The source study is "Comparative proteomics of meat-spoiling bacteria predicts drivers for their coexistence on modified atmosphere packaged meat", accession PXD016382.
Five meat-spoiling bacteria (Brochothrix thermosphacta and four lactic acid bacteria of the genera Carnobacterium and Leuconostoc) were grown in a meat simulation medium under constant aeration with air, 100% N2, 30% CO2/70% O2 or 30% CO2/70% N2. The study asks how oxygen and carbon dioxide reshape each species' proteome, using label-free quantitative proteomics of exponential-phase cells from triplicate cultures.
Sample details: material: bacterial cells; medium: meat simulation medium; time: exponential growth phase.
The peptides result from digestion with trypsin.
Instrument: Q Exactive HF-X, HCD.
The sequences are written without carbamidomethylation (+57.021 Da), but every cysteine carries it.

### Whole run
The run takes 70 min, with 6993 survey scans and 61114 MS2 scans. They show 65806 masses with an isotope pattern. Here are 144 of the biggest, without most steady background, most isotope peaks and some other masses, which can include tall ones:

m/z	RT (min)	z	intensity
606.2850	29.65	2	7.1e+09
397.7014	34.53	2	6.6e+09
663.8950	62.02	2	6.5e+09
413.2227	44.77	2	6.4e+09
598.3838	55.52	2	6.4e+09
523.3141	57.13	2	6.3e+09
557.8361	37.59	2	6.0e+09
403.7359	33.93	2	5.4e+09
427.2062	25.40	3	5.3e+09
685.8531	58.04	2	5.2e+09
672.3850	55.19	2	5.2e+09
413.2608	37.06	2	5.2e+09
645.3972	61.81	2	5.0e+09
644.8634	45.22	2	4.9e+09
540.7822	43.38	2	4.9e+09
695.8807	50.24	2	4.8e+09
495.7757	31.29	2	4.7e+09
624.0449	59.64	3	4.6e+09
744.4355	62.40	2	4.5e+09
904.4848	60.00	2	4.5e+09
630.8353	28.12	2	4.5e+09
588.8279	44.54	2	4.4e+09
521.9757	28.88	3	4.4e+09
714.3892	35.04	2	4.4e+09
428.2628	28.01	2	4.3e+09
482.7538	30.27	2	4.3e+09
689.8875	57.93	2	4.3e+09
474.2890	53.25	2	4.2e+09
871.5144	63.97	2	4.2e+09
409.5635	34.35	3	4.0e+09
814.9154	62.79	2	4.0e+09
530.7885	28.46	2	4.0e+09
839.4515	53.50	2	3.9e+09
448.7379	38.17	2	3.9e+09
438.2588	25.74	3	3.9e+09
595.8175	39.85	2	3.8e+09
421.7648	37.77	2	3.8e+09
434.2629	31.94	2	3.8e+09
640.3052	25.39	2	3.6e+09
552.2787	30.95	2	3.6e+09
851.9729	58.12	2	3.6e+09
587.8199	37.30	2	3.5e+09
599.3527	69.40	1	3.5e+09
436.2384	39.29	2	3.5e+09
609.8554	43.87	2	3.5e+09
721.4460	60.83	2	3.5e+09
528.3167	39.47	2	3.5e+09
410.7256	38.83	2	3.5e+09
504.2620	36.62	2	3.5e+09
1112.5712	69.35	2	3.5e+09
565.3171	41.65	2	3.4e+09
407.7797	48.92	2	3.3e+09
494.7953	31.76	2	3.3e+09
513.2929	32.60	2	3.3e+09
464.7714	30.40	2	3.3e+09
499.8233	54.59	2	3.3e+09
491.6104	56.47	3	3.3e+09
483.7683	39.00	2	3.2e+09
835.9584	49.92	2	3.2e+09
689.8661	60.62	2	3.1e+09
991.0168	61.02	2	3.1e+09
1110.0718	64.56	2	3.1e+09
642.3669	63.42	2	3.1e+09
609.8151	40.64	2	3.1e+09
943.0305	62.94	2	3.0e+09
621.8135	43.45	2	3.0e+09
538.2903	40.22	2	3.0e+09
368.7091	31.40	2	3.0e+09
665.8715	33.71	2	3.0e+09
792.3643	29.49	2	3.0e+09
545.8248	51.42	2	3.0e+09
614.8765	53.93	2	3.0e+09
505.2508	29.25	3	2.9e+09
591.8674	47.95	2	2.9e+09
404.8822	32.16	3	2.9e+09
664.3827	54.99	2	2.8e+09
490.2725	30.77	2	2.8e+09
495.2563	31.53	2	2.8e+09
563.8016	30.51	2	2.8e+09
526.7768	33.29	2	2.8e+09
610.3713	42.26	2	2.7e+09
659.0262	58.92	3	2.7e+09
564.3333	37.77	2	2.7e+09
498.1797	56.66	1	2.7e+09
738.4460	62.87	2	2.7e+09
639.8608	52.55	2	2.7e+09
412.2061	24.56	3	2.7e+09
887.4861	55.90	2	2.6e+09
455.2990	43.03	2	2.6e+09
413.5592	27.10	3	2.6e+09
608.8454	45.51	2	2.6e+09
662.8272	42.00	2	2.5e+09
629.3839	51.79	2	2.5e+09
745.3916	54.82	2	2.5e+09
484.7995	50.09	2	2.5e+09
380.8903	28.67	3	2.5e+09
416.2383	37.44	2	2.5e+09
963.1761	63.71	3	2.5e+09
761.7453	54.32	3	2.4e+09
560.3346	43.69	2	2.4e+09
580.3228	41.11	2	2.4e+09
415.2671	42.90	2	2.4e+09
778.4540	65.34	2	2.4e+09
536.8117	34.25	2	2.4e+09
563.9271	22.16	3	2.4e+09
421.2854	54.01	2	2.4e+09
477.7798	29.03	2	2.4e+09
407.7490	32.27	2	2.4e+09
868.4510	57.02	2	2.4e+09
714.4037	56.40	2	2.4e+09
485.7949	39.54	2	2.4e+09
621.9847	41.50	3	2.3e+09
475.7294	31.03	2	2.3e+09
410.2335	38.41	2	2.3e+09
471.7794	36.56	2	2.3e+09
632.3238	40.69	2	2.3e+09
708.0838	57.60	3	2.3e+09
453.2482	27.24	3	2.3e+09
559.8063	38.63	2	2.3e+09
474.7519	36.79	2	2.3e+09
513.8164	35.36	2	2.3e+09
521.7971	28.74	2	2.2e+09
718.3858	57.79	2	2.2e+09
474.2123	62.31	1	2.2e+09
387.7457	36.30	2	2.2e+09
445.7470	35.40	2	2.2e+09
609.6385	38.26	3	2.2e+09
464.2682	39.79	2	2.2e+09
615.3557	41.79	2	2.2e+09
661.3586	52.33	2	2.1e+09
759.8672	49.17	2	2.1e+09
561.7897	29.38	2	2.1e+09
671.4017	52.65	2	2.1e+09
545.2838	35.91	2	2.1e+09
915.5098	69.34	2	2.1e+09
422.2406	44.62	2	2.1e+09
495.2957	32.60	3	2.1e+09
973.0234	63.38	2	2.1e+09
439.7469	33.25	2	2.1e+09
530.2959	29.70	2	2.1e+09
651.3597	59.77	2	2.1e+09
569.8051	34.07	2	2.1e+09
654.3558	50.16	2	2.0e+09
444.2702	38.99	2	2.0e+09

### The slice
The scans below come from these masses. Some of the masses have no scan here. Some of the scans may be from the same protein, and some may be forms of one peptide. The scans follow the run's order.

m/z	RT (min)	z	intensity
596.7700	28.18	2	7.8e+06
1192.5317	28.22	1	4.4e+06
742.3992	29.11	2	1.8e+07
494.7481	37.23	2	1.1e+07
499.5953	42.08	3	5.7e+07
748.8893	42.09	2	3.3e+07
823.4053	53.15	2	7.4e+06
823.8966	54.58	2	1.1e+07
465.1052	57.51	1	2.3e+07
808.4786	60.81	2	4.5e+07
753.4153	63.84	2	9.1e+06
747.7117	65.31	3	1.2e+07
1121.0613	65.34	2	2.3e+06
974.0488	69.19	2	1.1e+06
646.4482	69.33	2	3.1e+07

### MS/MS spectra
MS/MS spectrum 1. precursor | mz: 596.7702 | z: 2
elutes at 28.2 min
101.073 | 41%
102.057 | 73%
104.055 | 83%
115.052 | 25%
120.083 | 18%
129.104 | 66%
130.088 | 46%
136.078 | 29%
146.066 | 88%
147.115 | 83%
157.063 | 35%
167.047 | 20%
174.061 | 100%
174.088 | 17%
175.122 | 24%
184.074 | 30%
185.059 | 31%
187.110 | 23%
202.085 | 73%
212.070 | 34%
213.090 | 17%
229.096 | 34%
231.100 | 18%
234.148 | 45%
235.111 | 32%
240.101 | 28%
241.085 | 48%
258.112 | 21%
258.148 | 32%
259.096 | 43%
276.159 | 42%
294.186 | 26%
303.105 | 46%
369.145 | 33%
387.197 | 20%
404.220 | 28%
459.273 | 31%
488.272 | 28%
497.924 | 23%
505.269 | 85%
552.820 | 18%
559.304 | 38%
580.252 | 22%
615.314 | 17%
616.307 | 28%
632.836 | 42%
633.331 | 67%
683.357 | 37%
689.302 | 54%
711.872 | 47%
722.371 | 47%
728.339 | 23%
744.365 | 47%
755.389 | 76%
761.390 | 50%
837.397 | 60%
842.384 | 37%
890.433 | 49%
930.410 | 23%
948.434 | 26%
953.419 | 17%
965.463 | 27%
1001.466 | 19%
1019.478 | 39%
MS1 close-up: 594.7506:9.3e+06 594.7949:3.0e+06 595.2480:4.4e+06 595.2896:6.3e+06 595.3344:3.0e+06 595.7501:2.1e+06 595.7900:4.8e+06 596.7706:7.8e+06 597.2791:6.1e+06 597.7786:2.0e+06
Peak annotations: 147.115 = y1 +K, 276.159 = y2 +E, 404.220 = y3 +Q, 505.269 = y4 +T, 633.331 = y5 +Q, 761.390 = y6 +Q, 890.433 = y7 +E, 1019.478 = y8 +E, 174.061 = b1 +(ac)-M, 303.105 = b2 +E, 129.104 = y1-H2O, 130.088 = y1-NH3, 258.148 = y2-H2O, 387.197 = y3-NH3, 615.314 = y5-H2O, 616.307 = y5-NH3, 744.365 = y6-NH3, 1001.466 = y8-H2O, 146.066 = a1, 101.073 = imm Q, 102.057 = imm E, 104.055 = imm M
First choice: (ac)-MEEQQTQEK - very strong
Another precursor seems to contribute: NNQDYAGHFK (2+), giving 229.096 = b2, 294.186 = y2, 488.272 = y4, 559.304 = y5, 722.371 = y6, 837.397 = y7, 965.463 = y8

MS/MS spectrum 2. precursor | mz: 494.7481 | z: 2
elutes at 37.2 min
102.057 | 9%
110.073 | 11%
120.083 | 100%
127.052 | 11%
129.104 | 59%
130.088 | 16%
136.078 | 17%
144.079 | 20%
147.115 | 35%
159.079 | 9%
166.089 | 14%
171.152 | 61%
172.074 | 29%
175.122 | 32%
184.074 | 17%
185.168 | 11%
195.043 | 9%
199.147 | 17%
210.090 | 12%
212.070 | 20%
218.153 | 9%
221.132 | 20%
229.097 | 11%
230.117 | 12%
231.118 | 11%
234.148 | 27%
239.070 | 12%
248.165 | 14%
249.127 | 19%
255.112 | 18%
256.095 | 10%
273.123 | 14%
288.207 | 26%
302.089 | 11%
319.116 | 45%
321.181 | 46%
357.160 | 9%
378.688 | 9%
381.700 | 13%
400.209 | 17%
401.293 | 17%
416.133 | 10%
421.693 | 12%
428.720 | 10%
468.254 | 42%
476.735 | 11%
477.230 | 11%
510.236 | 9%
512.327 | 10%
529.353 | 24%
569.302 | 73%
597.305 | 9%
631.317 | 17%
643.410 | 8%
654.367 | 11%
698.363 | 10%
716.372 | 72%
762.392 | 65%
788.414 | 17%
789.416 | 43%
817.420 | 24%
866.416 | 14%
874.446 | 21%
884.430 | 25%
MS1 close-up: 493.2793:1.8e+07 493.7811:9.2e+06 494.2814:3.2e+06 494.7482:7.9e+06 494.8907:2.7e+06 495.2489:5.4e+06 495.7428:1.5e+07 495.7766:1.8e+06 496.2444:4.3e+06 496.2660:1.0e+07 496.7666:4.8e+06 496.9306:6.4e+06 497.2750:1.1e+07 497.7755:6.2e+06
Peak annotations: 147.115 = y1 +K, 234.148 = y2 +S, 321.181 = y3 +S, 468.254 = y4 +F, 569.302 = y5 +T, 716.372 = y6 +F, 817.420 = y7 +T, 874.446 = y8 +G, 172.074 = b2 +NG, 273.123 = b3 +T, 129.104 = y1-H2O, 130.088 = y1-NH3, 698.363 = y6-H2O, 400.209 = y7-H2O^2, 428.720 = y8-H2O^2, 255.112 = b3-H2O, 256.095 = b3-NH3, 144.079 = a2, 159.079 = int(GT), 221.132 = int(TF-CO), 231.118 = int(TF-H2O), 249.127 = int(TF), 120.083 = imm F
First choice: NGTFTFSSK - very strong

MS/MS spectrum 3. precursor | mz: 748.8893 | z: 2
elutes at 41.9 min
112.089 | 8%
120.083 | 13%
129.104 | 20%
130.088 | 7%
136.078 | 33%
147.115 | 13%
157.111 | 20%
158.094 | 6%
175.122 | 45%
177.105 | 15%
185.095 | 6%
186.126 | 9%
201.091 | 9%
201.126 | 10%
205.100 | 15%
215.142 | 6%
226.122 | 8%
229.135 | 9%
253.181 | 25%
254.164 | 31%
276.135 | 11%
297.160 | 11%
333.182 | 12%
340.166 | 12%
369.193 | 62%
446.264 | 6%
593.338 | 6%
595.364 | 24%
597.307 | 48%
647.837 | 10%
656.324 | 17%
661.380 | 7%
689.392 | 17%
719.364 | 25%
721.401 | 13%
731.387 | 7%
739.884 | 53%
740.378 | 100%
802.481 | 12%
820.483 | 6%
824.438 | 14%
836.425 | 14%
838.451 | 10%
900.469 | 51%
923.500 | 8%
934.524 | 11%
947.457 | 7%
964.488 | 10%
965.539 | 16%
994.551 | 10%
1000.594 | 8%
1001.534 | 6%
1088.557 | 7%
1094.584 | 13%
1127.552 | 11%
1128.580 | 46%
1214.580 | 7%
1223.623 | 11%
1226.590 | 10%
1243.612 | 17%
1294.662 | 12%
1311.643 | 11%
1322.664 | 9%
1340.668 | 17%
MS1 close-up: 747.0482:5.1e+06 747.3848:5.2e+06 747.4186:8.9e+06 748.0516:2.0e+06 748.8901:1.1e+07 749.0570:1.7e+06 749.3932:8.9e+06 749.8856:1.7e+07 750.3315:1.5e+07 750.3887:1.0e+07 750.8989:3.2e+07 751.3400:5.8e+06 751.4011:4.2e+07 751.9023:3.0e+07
Peak annotations: 175.122 = y1 +R, 900.469 = y8, 1128.580 = y10 +LD, 1243.612 = y11 +D, 1340.668 = y12 +P, 254.164 = b2 +RP, 369.193 = b3 +D, 597.307 = b5 +LD, 838.451 = b8 +AGI, 1088.557 = b10 +YS, 1322.664 = b12 +YA, 157.111 = y1-H2O, 158.094 = y1-NH3, 229.135 = y2-NH3, 1226.590 = y11-NH3, 739.884 = p-H2O^2, 740.378 = p-NH3^2, 112.089 = imm R-NH3, 136.078 = imm Y
First choice: RPDLDAGIYSYAR - very strong
Another precursor seems to contribute: GFAEEYLGEKVEK (2+), giving 147.115 = y1, 205.100 = b2, 689.392 = y6, 802.481 = y7, 965.539 = y8, 1094.584 = y9, 1294.662 = y11

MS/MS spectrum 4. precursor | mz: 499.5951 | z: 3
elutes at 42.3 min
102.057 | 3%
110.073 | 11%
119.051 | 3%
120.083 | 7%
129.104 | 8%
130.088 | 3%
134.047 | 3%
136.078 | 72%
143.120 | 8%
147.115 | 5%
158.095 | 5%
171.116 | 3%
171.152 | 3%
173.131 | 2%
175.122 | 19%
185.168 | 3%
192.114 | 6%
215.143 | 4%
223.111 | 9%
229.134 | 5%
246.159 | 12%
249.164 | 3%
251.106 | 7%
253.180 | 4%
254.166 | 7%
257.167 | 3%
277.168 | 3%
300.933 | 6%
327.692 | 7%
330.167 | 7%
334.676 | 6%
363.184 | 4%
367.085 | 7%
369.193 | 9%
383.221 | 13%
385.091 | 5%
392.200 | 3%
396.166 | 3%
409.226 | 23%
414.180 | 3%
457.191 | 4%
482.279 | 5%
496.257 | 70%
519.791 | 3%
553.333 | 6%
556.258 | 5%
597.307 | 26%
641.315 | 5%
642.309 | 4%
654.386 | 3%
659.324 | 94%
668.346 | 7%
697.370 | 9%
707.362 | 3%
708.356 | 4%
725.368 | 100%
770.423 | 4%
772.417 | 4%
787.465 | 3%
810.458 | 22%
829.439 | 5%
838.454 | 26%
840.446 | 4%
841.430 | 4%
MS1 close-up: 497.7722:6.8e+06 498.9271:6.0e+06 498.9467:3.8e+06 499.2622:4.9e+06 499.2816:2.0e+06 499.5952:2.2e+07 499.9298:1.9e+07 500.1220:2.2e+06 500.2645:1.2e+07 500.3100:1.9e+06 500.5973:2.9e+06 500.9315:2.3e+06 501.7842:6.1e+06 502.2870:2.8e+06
The same neutral mass as scan 3, at another charge and at about the same time. Recurring here: that scan's b2, b3, b5, b8 and y1.
Peak annotations: 175.122 = y1 +R, 246.159 = y2 +A, 409.226 = y3 +Y, 496.257 = y4 +S, 659.324 = y5 +Y, 330.167 = y5^2, 772.417 = y6 +I, 829.439 = y7 +G, 254.166 = b2 +RP, 369.193 = b3 +D, 482.279 = b4 +L, 597.307 = b5 +D, 668.346 = b6 +A, 334.676 = b6^2, 725.368 = b7 +G, 363.184 = b7^2, 838.454 = b8 +I, 158.095 = y1-NH3, 229.134 = y2-NH3, 392.200 = y3-NH3, 641.315 = y5-H2O, 707.362 = b7-H2O, 697.370 = a7, 810.458 = a8, 143.120 = int(GI-CO), 171.116 = int(GI), 223.111 = int(YS-CO), 251.106 = int(YS), 136.078 = imm Y
First choice: RPDLDAGIYSYAR - very strong

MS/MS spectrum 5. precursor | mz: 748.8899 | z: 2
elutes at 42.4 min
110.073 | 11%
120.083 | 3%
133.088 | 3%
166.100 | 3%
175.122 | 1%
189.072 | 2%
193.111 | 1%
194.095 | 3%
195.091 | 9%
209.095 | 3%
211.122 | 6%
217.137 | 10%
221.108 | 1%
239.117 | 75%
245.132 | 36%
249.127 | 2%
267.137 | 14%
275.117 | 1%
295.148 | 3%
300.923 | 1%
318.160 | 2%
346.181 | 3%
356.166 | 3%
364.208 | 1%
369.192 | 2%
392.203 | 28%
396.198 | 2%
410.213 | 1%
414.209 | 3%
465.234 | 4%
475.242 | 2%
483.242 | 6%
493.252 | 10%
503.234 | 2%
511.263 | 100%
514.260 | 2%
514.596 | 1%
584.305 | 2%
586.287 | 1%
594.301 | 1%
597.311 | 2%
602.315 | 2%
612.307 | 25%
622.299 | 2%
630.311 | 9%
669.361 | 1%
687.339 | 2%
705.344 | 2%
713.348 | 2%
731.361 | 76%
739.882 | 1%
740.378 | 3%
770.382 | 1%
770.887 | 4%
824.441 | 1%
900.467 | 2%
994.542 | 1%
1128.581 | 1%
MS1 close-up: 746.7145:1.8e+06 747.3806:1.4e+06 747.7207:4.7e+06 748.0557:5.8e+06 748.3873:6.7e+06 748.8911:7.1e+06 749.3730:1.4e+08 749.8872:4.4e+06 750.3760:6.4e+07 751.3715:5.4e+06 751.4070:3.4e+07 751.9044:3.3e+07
Same precursor as scan 3 and at about the same time. Recurring here: scan 3's b3, b5, y1, y8 and y10.
Peak annotations: 175.122 = y1 +R, 900.467 = y8, 1128.581 = y10 +LD, 622.299 = y11^2 +D, 369.192 = b3 +RPD, 597.311 = b5 +LD, 392.203 = y3-NH3, 739.882 = p-H2O^2, 740.378 = p-NH3^2
First choice: RPDLDAGIYSYAR - strong

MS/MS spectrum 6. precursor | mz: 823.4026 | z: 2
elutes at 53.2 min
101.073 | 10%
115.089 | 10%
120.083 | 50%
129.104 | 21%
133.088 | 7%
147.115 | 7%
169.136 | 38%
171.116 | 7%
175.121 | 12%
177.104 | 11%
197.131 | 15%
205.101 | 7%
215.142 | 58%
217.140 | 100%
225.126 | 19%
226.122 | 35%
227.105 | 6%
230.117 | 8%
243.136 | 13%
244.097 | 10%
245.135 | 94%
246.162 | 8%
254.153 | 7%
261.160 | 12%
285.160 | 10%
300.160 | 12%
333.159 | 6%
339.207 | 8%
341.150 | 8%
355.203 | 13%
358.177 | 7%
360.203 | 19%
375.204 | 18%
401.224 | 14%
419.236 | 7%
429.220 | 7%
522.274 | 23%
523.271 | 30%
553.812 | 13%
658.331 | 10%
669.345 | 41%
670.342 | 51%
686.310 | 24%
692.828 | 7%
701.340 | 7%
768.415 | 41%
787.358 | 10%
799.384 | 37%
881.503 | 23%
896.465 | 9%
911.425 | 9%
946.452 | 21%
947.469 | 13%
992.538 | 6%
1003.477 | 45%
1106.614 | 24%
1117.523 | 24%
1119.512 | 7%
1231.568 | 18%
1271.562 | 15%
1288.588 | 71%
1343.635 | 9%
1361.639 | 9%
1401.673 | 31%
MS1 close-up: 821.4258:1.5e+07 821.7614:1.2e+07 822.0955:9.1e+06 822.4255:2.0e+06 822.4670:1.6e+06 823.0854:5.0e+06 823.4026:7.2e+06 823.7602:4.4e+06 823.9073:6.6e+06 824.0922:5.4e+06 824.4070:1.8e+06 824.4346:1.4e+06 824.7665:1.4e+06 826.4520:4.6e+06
Peak annotations: 175.121 = y1 +R, 246.162 = y2 +A, 360.203 = y3 +N, 523.271 = y4 +Y, 670.342 = y5 +F, 799.384 = y6 +E, 946.452 = y7 +F, 1003.477 = y8 +G, 1117.523 = y9 +N, 1231.568 = y10 +N, 1288.588 = y11 +G, 1401.673 = y12 +I, 701.340 = y12^2, 245.135 = b2 +IM, 1271.562 = y11-NH3, 692.828 = y12-NH3^2, 217.140 = a2, 171.116 = int(IG), 177.104 = int(GF-CO), 205.101 = int(GF), 285.160 = int(IGN), 120.083 = imm F
First choice: IMIGNNGFEFYNAR - very strong

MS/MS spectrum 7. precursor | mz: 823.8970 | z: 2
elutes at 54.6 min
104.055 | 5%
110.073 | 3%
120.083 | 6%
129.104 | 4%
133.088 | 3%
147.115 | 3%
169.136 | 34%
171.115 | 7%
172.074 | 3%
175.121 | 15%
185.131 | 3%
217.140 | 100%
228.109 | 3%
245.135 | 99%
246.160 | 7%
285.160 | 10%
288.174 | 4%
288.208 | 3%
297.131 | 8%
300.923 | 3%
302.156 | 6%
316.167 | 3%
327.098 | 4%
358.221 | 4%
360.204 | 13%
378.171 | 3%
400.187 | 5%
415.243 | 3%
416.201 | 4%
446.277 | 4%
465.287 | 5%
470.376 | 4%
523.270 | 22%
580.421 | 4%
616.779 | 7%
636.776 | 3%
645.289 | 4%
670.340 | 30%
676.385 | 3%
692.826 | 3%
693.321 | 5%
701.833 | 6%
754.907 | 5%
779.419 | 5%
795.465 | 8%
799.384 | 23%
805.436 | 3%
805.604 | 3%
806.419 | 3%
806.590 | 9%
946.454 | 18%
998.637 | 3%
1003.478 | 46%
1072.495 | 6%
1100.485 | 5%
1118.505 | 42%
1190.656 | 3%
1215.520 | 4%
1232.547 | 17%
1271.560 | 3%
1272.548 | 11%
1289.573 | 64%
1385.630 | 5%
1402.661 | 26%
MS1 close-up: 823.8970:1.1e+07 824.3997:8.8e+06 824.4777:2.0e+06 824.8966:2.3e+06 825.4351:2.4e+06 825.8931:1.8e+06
Against scan 6, the neutral mass is about 0.99 Da heavier. Shared peaks include scan 6's y1, y2, y3, y4, y5, y6, y7 and y8. Shifted by that mass, divided by the ion's charge: scan 6's y9 to 1118.505, y10 to 1232.547, y11 to 1289.573, y12 to 1402.661, y12^2 to 701.833.
Peak annotations: 175.121 = y1 +R, 246.160 = y2 +A, 360.204 = y3 +N, 523.270 = y4 +Y, 670.340 = y5 +F, 799.384 = y6 +E, 946.454 = y7 +F, 1003.478 = y8 +G, 1118.505 = y9 +N(deam), 1232.547 = y10 +N, 616.779 = y10^2, 1289.573 = y11 +G, 645.289 = y11^2, 1402.661 = y12 +I, 701.833 = y12^2, 245.135 = b2 +IM, 358.221 = b3 +I, 415.243 = b4 +G, 1100.485 = y9-H2O, 1215.520 = y10-NH3, 1271.560 = y11-H2O, 1272.548 = y11-NH3, 636.776 = y11-NH3^2, 1385.630 = y12-NH3, 692.826 = y12-H2O^2, 693.321 = y12-NH3^2, 217.140 = a2, 171.115 = int(IG), 172.074 = int(GN), 285.160 = int(IGN), 302.156 = int(MIG), 400.187 = int(IGNN(deam)), 416.201 = int(MIGN), 104.055 = imm M, 120.083 = imm F
First choice: IMIGNN(deam)GFEFYNAR - very strong

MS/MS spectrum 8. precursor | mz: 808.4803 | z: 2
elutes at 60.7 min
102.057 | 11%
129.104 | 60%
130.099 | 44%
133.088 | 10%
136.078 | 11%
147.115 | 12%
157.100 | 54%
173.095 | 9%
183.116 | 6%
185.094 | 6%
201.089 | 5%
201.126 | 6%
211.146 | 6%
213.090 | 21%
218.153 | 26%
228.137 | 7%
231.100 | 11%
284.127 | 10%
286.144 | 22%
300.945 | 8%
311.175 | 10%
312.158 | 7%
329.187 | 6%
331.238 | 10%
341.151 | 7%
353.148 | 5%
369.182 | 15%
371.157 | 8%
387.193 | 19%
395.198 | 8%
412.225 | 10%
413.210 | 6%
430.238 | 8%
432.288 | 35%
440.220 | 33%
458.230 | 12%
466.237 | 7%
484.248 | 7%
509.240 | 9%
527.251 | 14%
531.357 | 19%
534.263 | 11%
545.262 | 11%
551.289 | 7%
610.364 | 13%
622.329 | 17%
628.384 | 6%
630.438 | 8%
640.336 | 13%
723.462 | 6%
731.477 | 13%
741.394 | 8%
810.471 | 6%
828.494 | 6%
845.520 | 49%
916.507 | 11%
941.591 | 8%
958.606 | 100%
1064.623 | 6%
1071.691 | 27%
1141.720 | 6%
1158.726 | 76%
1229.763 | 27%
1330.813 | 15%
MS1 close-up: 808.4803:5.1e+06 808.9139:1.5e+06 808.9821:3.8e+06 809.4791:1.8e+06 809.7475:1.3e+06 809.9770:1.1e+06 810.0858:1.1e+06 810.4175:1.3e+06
Peak annotations: 147.115 = y1 +K, 218.153 = y2 +A, 331.238 = y3 +I, 432.288 = y4 +T, 531.357 = y5 +V, 731.477 = y7 +TV, 845.520 = y8 +N, 958.606 = y9 +I, 1071.691 = y10 +I, 1158.726 = y11 +S, 1229.763 = y12 +A, 1330.813 = y13 +T, 157.100 = b2 +GV, 286.144 = b3 +E, 387.193 = b4 +T, 458.230 = b5 +A, 545.262 = b6 +S, 201.126 = y2-NH3, 828.494 = y8-NH3, 369.182 = b4-H2O, 440.220 = b5-H2O, 527.251 = b6-H2O, 640.336 = b7-H2O, 129.104 = a2, 430.238 = a5, 173.095 = int(TA), 213.090 = int(ET-H2O), 228.137 = int(IN), 231.100 = int(ET), 311.175 = int(INT-H2O), 329.187 = int(INT), 102.057 = imm E
First choice: GVETASIINTVVTIAK - very strong

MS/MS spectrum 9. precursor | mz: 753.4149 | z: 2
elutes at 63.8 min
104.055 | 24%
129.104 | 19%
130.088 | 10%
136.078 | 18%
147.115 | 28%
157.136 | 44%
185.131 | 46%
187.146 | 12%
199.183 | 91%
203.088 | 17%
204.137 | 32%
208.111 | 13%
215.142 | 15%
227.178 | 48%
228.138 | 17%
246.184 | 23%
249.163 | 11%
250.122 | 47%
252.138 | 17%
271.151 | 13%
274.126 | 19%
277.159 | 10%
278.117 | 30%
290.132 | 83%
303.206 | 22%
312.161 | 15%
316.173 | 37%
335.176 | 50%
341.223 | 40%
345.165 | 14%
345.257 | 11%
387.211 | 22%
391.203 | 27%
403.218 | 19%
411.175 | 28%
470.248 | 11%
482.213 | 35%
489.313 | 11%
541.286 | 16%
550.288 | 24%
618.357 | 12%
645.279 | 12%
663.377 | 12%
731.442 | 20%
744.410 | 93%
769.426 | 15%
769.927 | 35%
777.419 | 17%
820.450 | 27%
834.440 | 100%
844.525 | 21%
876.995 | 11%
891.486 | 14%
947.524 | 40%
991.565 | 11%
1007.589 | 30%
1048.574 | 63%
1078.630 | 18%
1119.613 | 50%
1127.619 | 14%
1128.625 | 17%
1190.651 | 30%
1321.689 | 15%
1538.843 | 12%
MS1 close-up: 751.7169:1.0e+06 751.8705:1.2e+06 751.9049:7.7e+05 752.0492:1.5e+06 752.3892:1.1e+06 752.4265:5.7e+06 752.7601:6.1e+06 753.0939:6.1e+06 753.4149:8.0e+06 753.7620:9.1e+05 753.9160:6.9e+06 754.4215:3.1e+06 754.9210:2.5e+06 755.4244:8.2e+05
Peak annotations: 147.115 = y1 +K, 204.137 = y2 +G, 303.206 = y3 +V, 489.313 = y5 +SV, 618.357 = y6 +E, 731.442 = y7 +L, 844.525 = y8 +L, 1007.589 = y9 +Y, 1078.630 = y10 +A, 129.104 = y1-H2O, 130.088 = y1-NH3, 208.111 = b2-H2O, 411.175 = b4-NH3, 482.213 = b5-NH3, 645.279 = b6-NH3, 744.410 = p-H2O^2, 274.126 = int(AMA), 104.055 = imm M, 136.078 = imm Y
First choice: QPAMAYLLESVVGK - very strong
Another precursor seems to contribute: LLNYITPDVVHVMMNGIVVK (3+), giving 227.178 = b2, 246.184 = y2, 341.223 = b3, 345.257 = y3, 891.486 = y8, 1127.619 = y10

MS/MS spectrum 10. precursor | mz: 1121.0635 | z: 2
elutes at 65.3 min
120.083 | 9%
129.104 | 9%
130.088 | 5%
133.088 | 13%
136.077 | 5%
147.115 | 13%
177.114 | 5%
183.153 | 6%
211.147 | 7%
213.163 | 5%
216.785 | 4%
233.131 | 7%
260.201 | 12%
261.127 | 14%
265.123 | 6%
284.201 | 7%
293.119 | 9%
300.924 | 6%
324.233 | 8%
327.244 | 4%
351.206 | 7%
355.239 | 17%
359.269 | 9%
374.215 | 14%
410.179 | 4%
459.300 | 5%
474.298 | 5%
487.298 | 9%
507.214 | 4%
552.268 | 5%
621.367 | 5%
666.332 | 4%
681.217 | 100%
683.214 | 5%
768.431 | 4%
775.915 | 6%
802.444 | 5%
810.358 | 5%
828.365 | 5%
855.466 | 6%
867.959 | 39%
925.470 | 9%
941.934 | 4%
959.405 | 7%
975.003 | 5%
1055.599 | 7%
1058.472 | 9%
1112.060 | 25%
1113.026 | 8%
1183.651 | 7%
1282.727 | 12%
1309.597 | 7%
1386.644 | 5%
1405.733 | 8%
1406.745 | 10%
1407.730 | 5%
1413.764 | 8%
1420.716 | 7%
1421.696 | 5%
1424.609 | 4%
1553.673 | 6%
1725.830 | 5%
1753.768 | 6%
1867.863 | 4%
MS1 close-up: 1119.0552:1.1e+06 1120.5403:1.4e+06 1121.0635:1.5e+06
Peak annotations: 147.115 = y1 +K, 260.201 = y2 +I, 359.269 = y3 +V, 474.298 = y4 +D, 621.367 = y5 +F, 768.431 = y6 +F, 855.466 = y7 +S, 1055.599 = y9 +SL, 1183.651 = y10 +Q, 1282.727 = y11 +V, 1413.764 = y12 +M, 775.915 = y13^2 +H, 867.959 = y15^2 +PS, 925.470 = y16^2 +D, 975.003 = y17^2 +V, 293.119 = b2 +EY, 507.214 = b4 +VD, 828.365 = b7 +PSH, 959.405 = b8 +M, 1058.472 = b9 +V, 1386.644 = b12 +QSL, 941.934 = b16^2, 129.104 = y1-H2O, 130.088 = y1-NH3, 810.358 = b7-H2O, 265.123 = a2, 1112.060 = p-H2O^2, 213.163 = int(VI), 410.179 = int(FFD), 552.268 = int(PSHMV), 120.083 = imm F, 136.077 = imm Y
First choice: EYVDPSHMVQSLSFFDVIK - very strong

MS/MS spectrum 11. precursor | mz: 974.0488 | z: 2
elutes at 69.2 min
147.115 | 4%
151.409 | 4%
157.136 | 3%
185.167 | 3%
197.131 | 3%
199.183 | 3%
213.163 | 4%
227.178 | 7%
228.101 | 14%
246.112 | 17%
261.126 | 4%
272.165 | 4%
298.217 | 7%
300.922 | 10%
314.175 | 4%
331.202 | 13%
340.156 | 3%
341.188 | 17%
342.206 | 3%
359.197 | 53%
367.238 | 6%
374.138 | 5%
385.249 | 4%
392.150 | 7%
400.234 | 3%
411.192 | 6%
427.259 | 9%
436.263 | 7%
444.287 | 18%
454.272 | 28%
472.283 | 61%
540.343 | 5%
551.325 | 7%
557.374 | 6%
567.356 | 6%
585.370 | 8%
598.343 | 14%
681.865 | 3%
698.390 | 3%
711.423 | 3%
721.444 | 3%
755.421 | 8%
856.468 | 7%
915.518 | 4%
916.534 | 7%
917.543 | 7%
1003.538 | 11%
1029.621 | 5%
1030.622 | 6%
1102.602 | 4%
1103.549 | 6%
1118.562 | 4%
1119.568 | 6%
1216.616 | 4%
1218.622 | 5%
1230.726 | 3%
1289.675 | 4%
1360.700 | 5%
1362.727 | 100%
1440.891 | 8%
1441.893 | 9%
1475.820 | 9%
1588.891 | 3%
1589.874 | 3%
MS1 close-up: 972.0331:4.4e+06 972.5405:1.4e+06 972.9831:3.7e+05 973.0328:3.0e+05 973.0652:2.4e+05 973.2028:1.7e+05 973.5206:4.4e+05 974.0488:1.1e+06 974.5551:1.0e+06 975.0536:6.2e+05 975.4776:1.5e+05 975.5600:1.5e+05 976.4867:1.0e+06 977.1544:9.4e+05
Peak annotations: 147.115 = y1 +K, 551.325 = y4 +YQL, 698.390 = y5 +F, 755.421 = y6 +G, 856.468 = y7 +T, 1003.538 = y8 +F, 1102.602 = y9 +V, 1362.727 = y11 +PY, 681.865 = y11^2, 1475.820 = y12 +I, 1588.891 = y13 +L, 246.112 = b3 +SSA, 359.197 = b4 +I, 472.283 = b5 +L, 585.370 = b6 +I, 228.101 = b3-H2O, 341.188 = b4-H2O, 454.272 = b5-H2O, 567.356 = b6-H2O, 331.202 = a4, 444.287 = a5, 557.374 = a6, 199.183 = int(IL-CO), 227.178 = int(IL), 261.126 = int(PY), 272.165 = int(SAI), 298.217 = int(AIL), 385.249 = int(SAIL)
First choice: SSAILIPYVFTGFYQLK - very strong

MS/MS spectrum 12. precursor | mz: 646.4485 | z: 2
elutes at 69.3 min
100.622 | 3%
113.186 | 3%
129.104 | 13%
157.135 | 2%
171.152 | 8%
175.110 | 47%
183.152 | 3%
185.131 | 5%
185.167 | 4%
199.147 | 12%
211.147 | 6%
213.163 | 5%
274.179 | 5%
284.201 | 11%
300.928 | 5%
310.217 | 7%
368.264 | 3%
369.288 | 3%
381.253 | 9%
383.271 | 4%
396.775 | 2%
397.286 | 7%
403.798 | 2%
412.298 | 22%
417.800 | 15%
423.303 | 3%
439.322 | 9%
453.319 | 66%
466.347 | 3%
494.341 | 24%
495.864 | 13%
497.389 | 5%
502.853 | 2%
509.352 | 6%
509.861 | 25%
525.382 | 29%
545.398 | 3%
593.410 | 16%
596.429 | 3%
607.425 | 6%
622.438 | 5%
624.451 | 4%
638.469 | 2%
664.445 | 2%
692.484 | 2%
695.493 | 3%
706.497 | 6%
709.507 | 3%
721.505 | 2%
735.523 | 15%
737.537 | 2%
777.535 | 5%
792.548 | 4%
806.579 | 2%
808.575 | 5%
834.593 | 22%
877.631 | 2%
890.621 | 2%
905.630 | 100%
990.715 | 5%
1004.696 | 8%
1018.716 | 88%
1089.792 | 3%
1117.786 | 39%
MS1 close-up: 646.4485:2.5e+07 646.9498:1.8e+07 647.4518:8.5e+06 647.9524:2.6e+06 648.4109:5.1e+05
Peak annotations: 175.110 = y2 +VG, 274.179 = y3 +V, 412.298 = b4, 525.382 = b5 +I, 622.438 = b6 +P, 735.523 = b7 +L, 368.264 = b7^2, 834.593 = b8 +V, 417.800 = b8^2, 905.630 = b9 +A, 453.319 = b9^2, 1018.716 = b10 +L, 509.861 = b10^2, 1117.786 = b11 +V, 497.389 = a5, 877.631 = a9, 990.715 = a10, 1089.792 = a11, 157.135 = int(AL-CO), 171.152 = int(VV-CO), 183.152 = int(IP-CO), 185.131 = int(AL), 185.167 = int(LV-CO), 199.147 = int(VV), 211.147 = int(IP), 213.163 = int(LV), 284.201 = int(LGL), 310.217 = int(PLV), 381.253 = int(GLIP), 383.271 = int(VALV), 397.286 = int(LGLI), 423.303 = int(IPLV), 494.341 = int(PLVAL), 593.410 = int(PLVALV)
First choice: KLGLIPLVALVVG - very strong

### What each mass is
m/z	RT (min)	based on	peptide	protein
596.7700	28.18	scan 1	(ac)-MEEQQTQEK	arcD
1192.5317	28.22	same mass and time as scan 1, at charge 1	(ac)-MEEQQTQEK	arcD
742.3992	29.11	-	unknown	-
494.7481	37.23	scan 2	NGTFTFSSK	DUF956 family protein (A0A2R8A4C9)
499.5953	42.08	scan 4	RPDLDAGIYSYAR	arcD
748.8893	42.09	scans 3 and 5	RPDLDAGIYSYAR	arcD
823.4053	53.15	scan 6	IMIGNNGFEFYNAR	DUF956 family protein (A0A2R8A4C9)
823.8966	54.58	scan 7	IMIGNN(deam)GFEFYNAR	DUF956 family protein (A0A2R8A4C9)
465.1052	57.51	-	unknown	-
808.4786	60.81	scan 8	GVETASIINTVVTIAK	arcD
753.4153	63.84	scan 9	QPAMAYLLESVVGK	arcD
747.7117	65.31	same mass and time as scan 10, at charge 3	EYVDPSHMVQSLSFFDVIK	DUF956 family protein (A0A2R8A4C9)
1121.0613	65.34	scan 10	EYVDPSHMVQSLSFFDVIK	DUF956 family protein (A0A2R8A4C9)
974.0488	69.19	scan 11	SSAILIPYVFTGFYQLK	arcD
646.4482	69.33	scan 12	KLGLIPLVALVVG	arcD

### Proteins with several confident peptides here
- Scans 1, 3, 4, 5, 8, 9, 11 and 12: 6 peptides of Arginine-ornithine antiporter (arcD, A0A7Z8G523). These scans cover residues 2-23, 71-83, 150-165, 272-285 and 369-385 of its 481 residues.
- Scans 2, 6, 7 and 10: 3 peptides of DUF956 family protein (MX635_12650, A0A2R8A4C9). These scans cover residues 27-40, 77-85 and 96-114 of its 126 residues.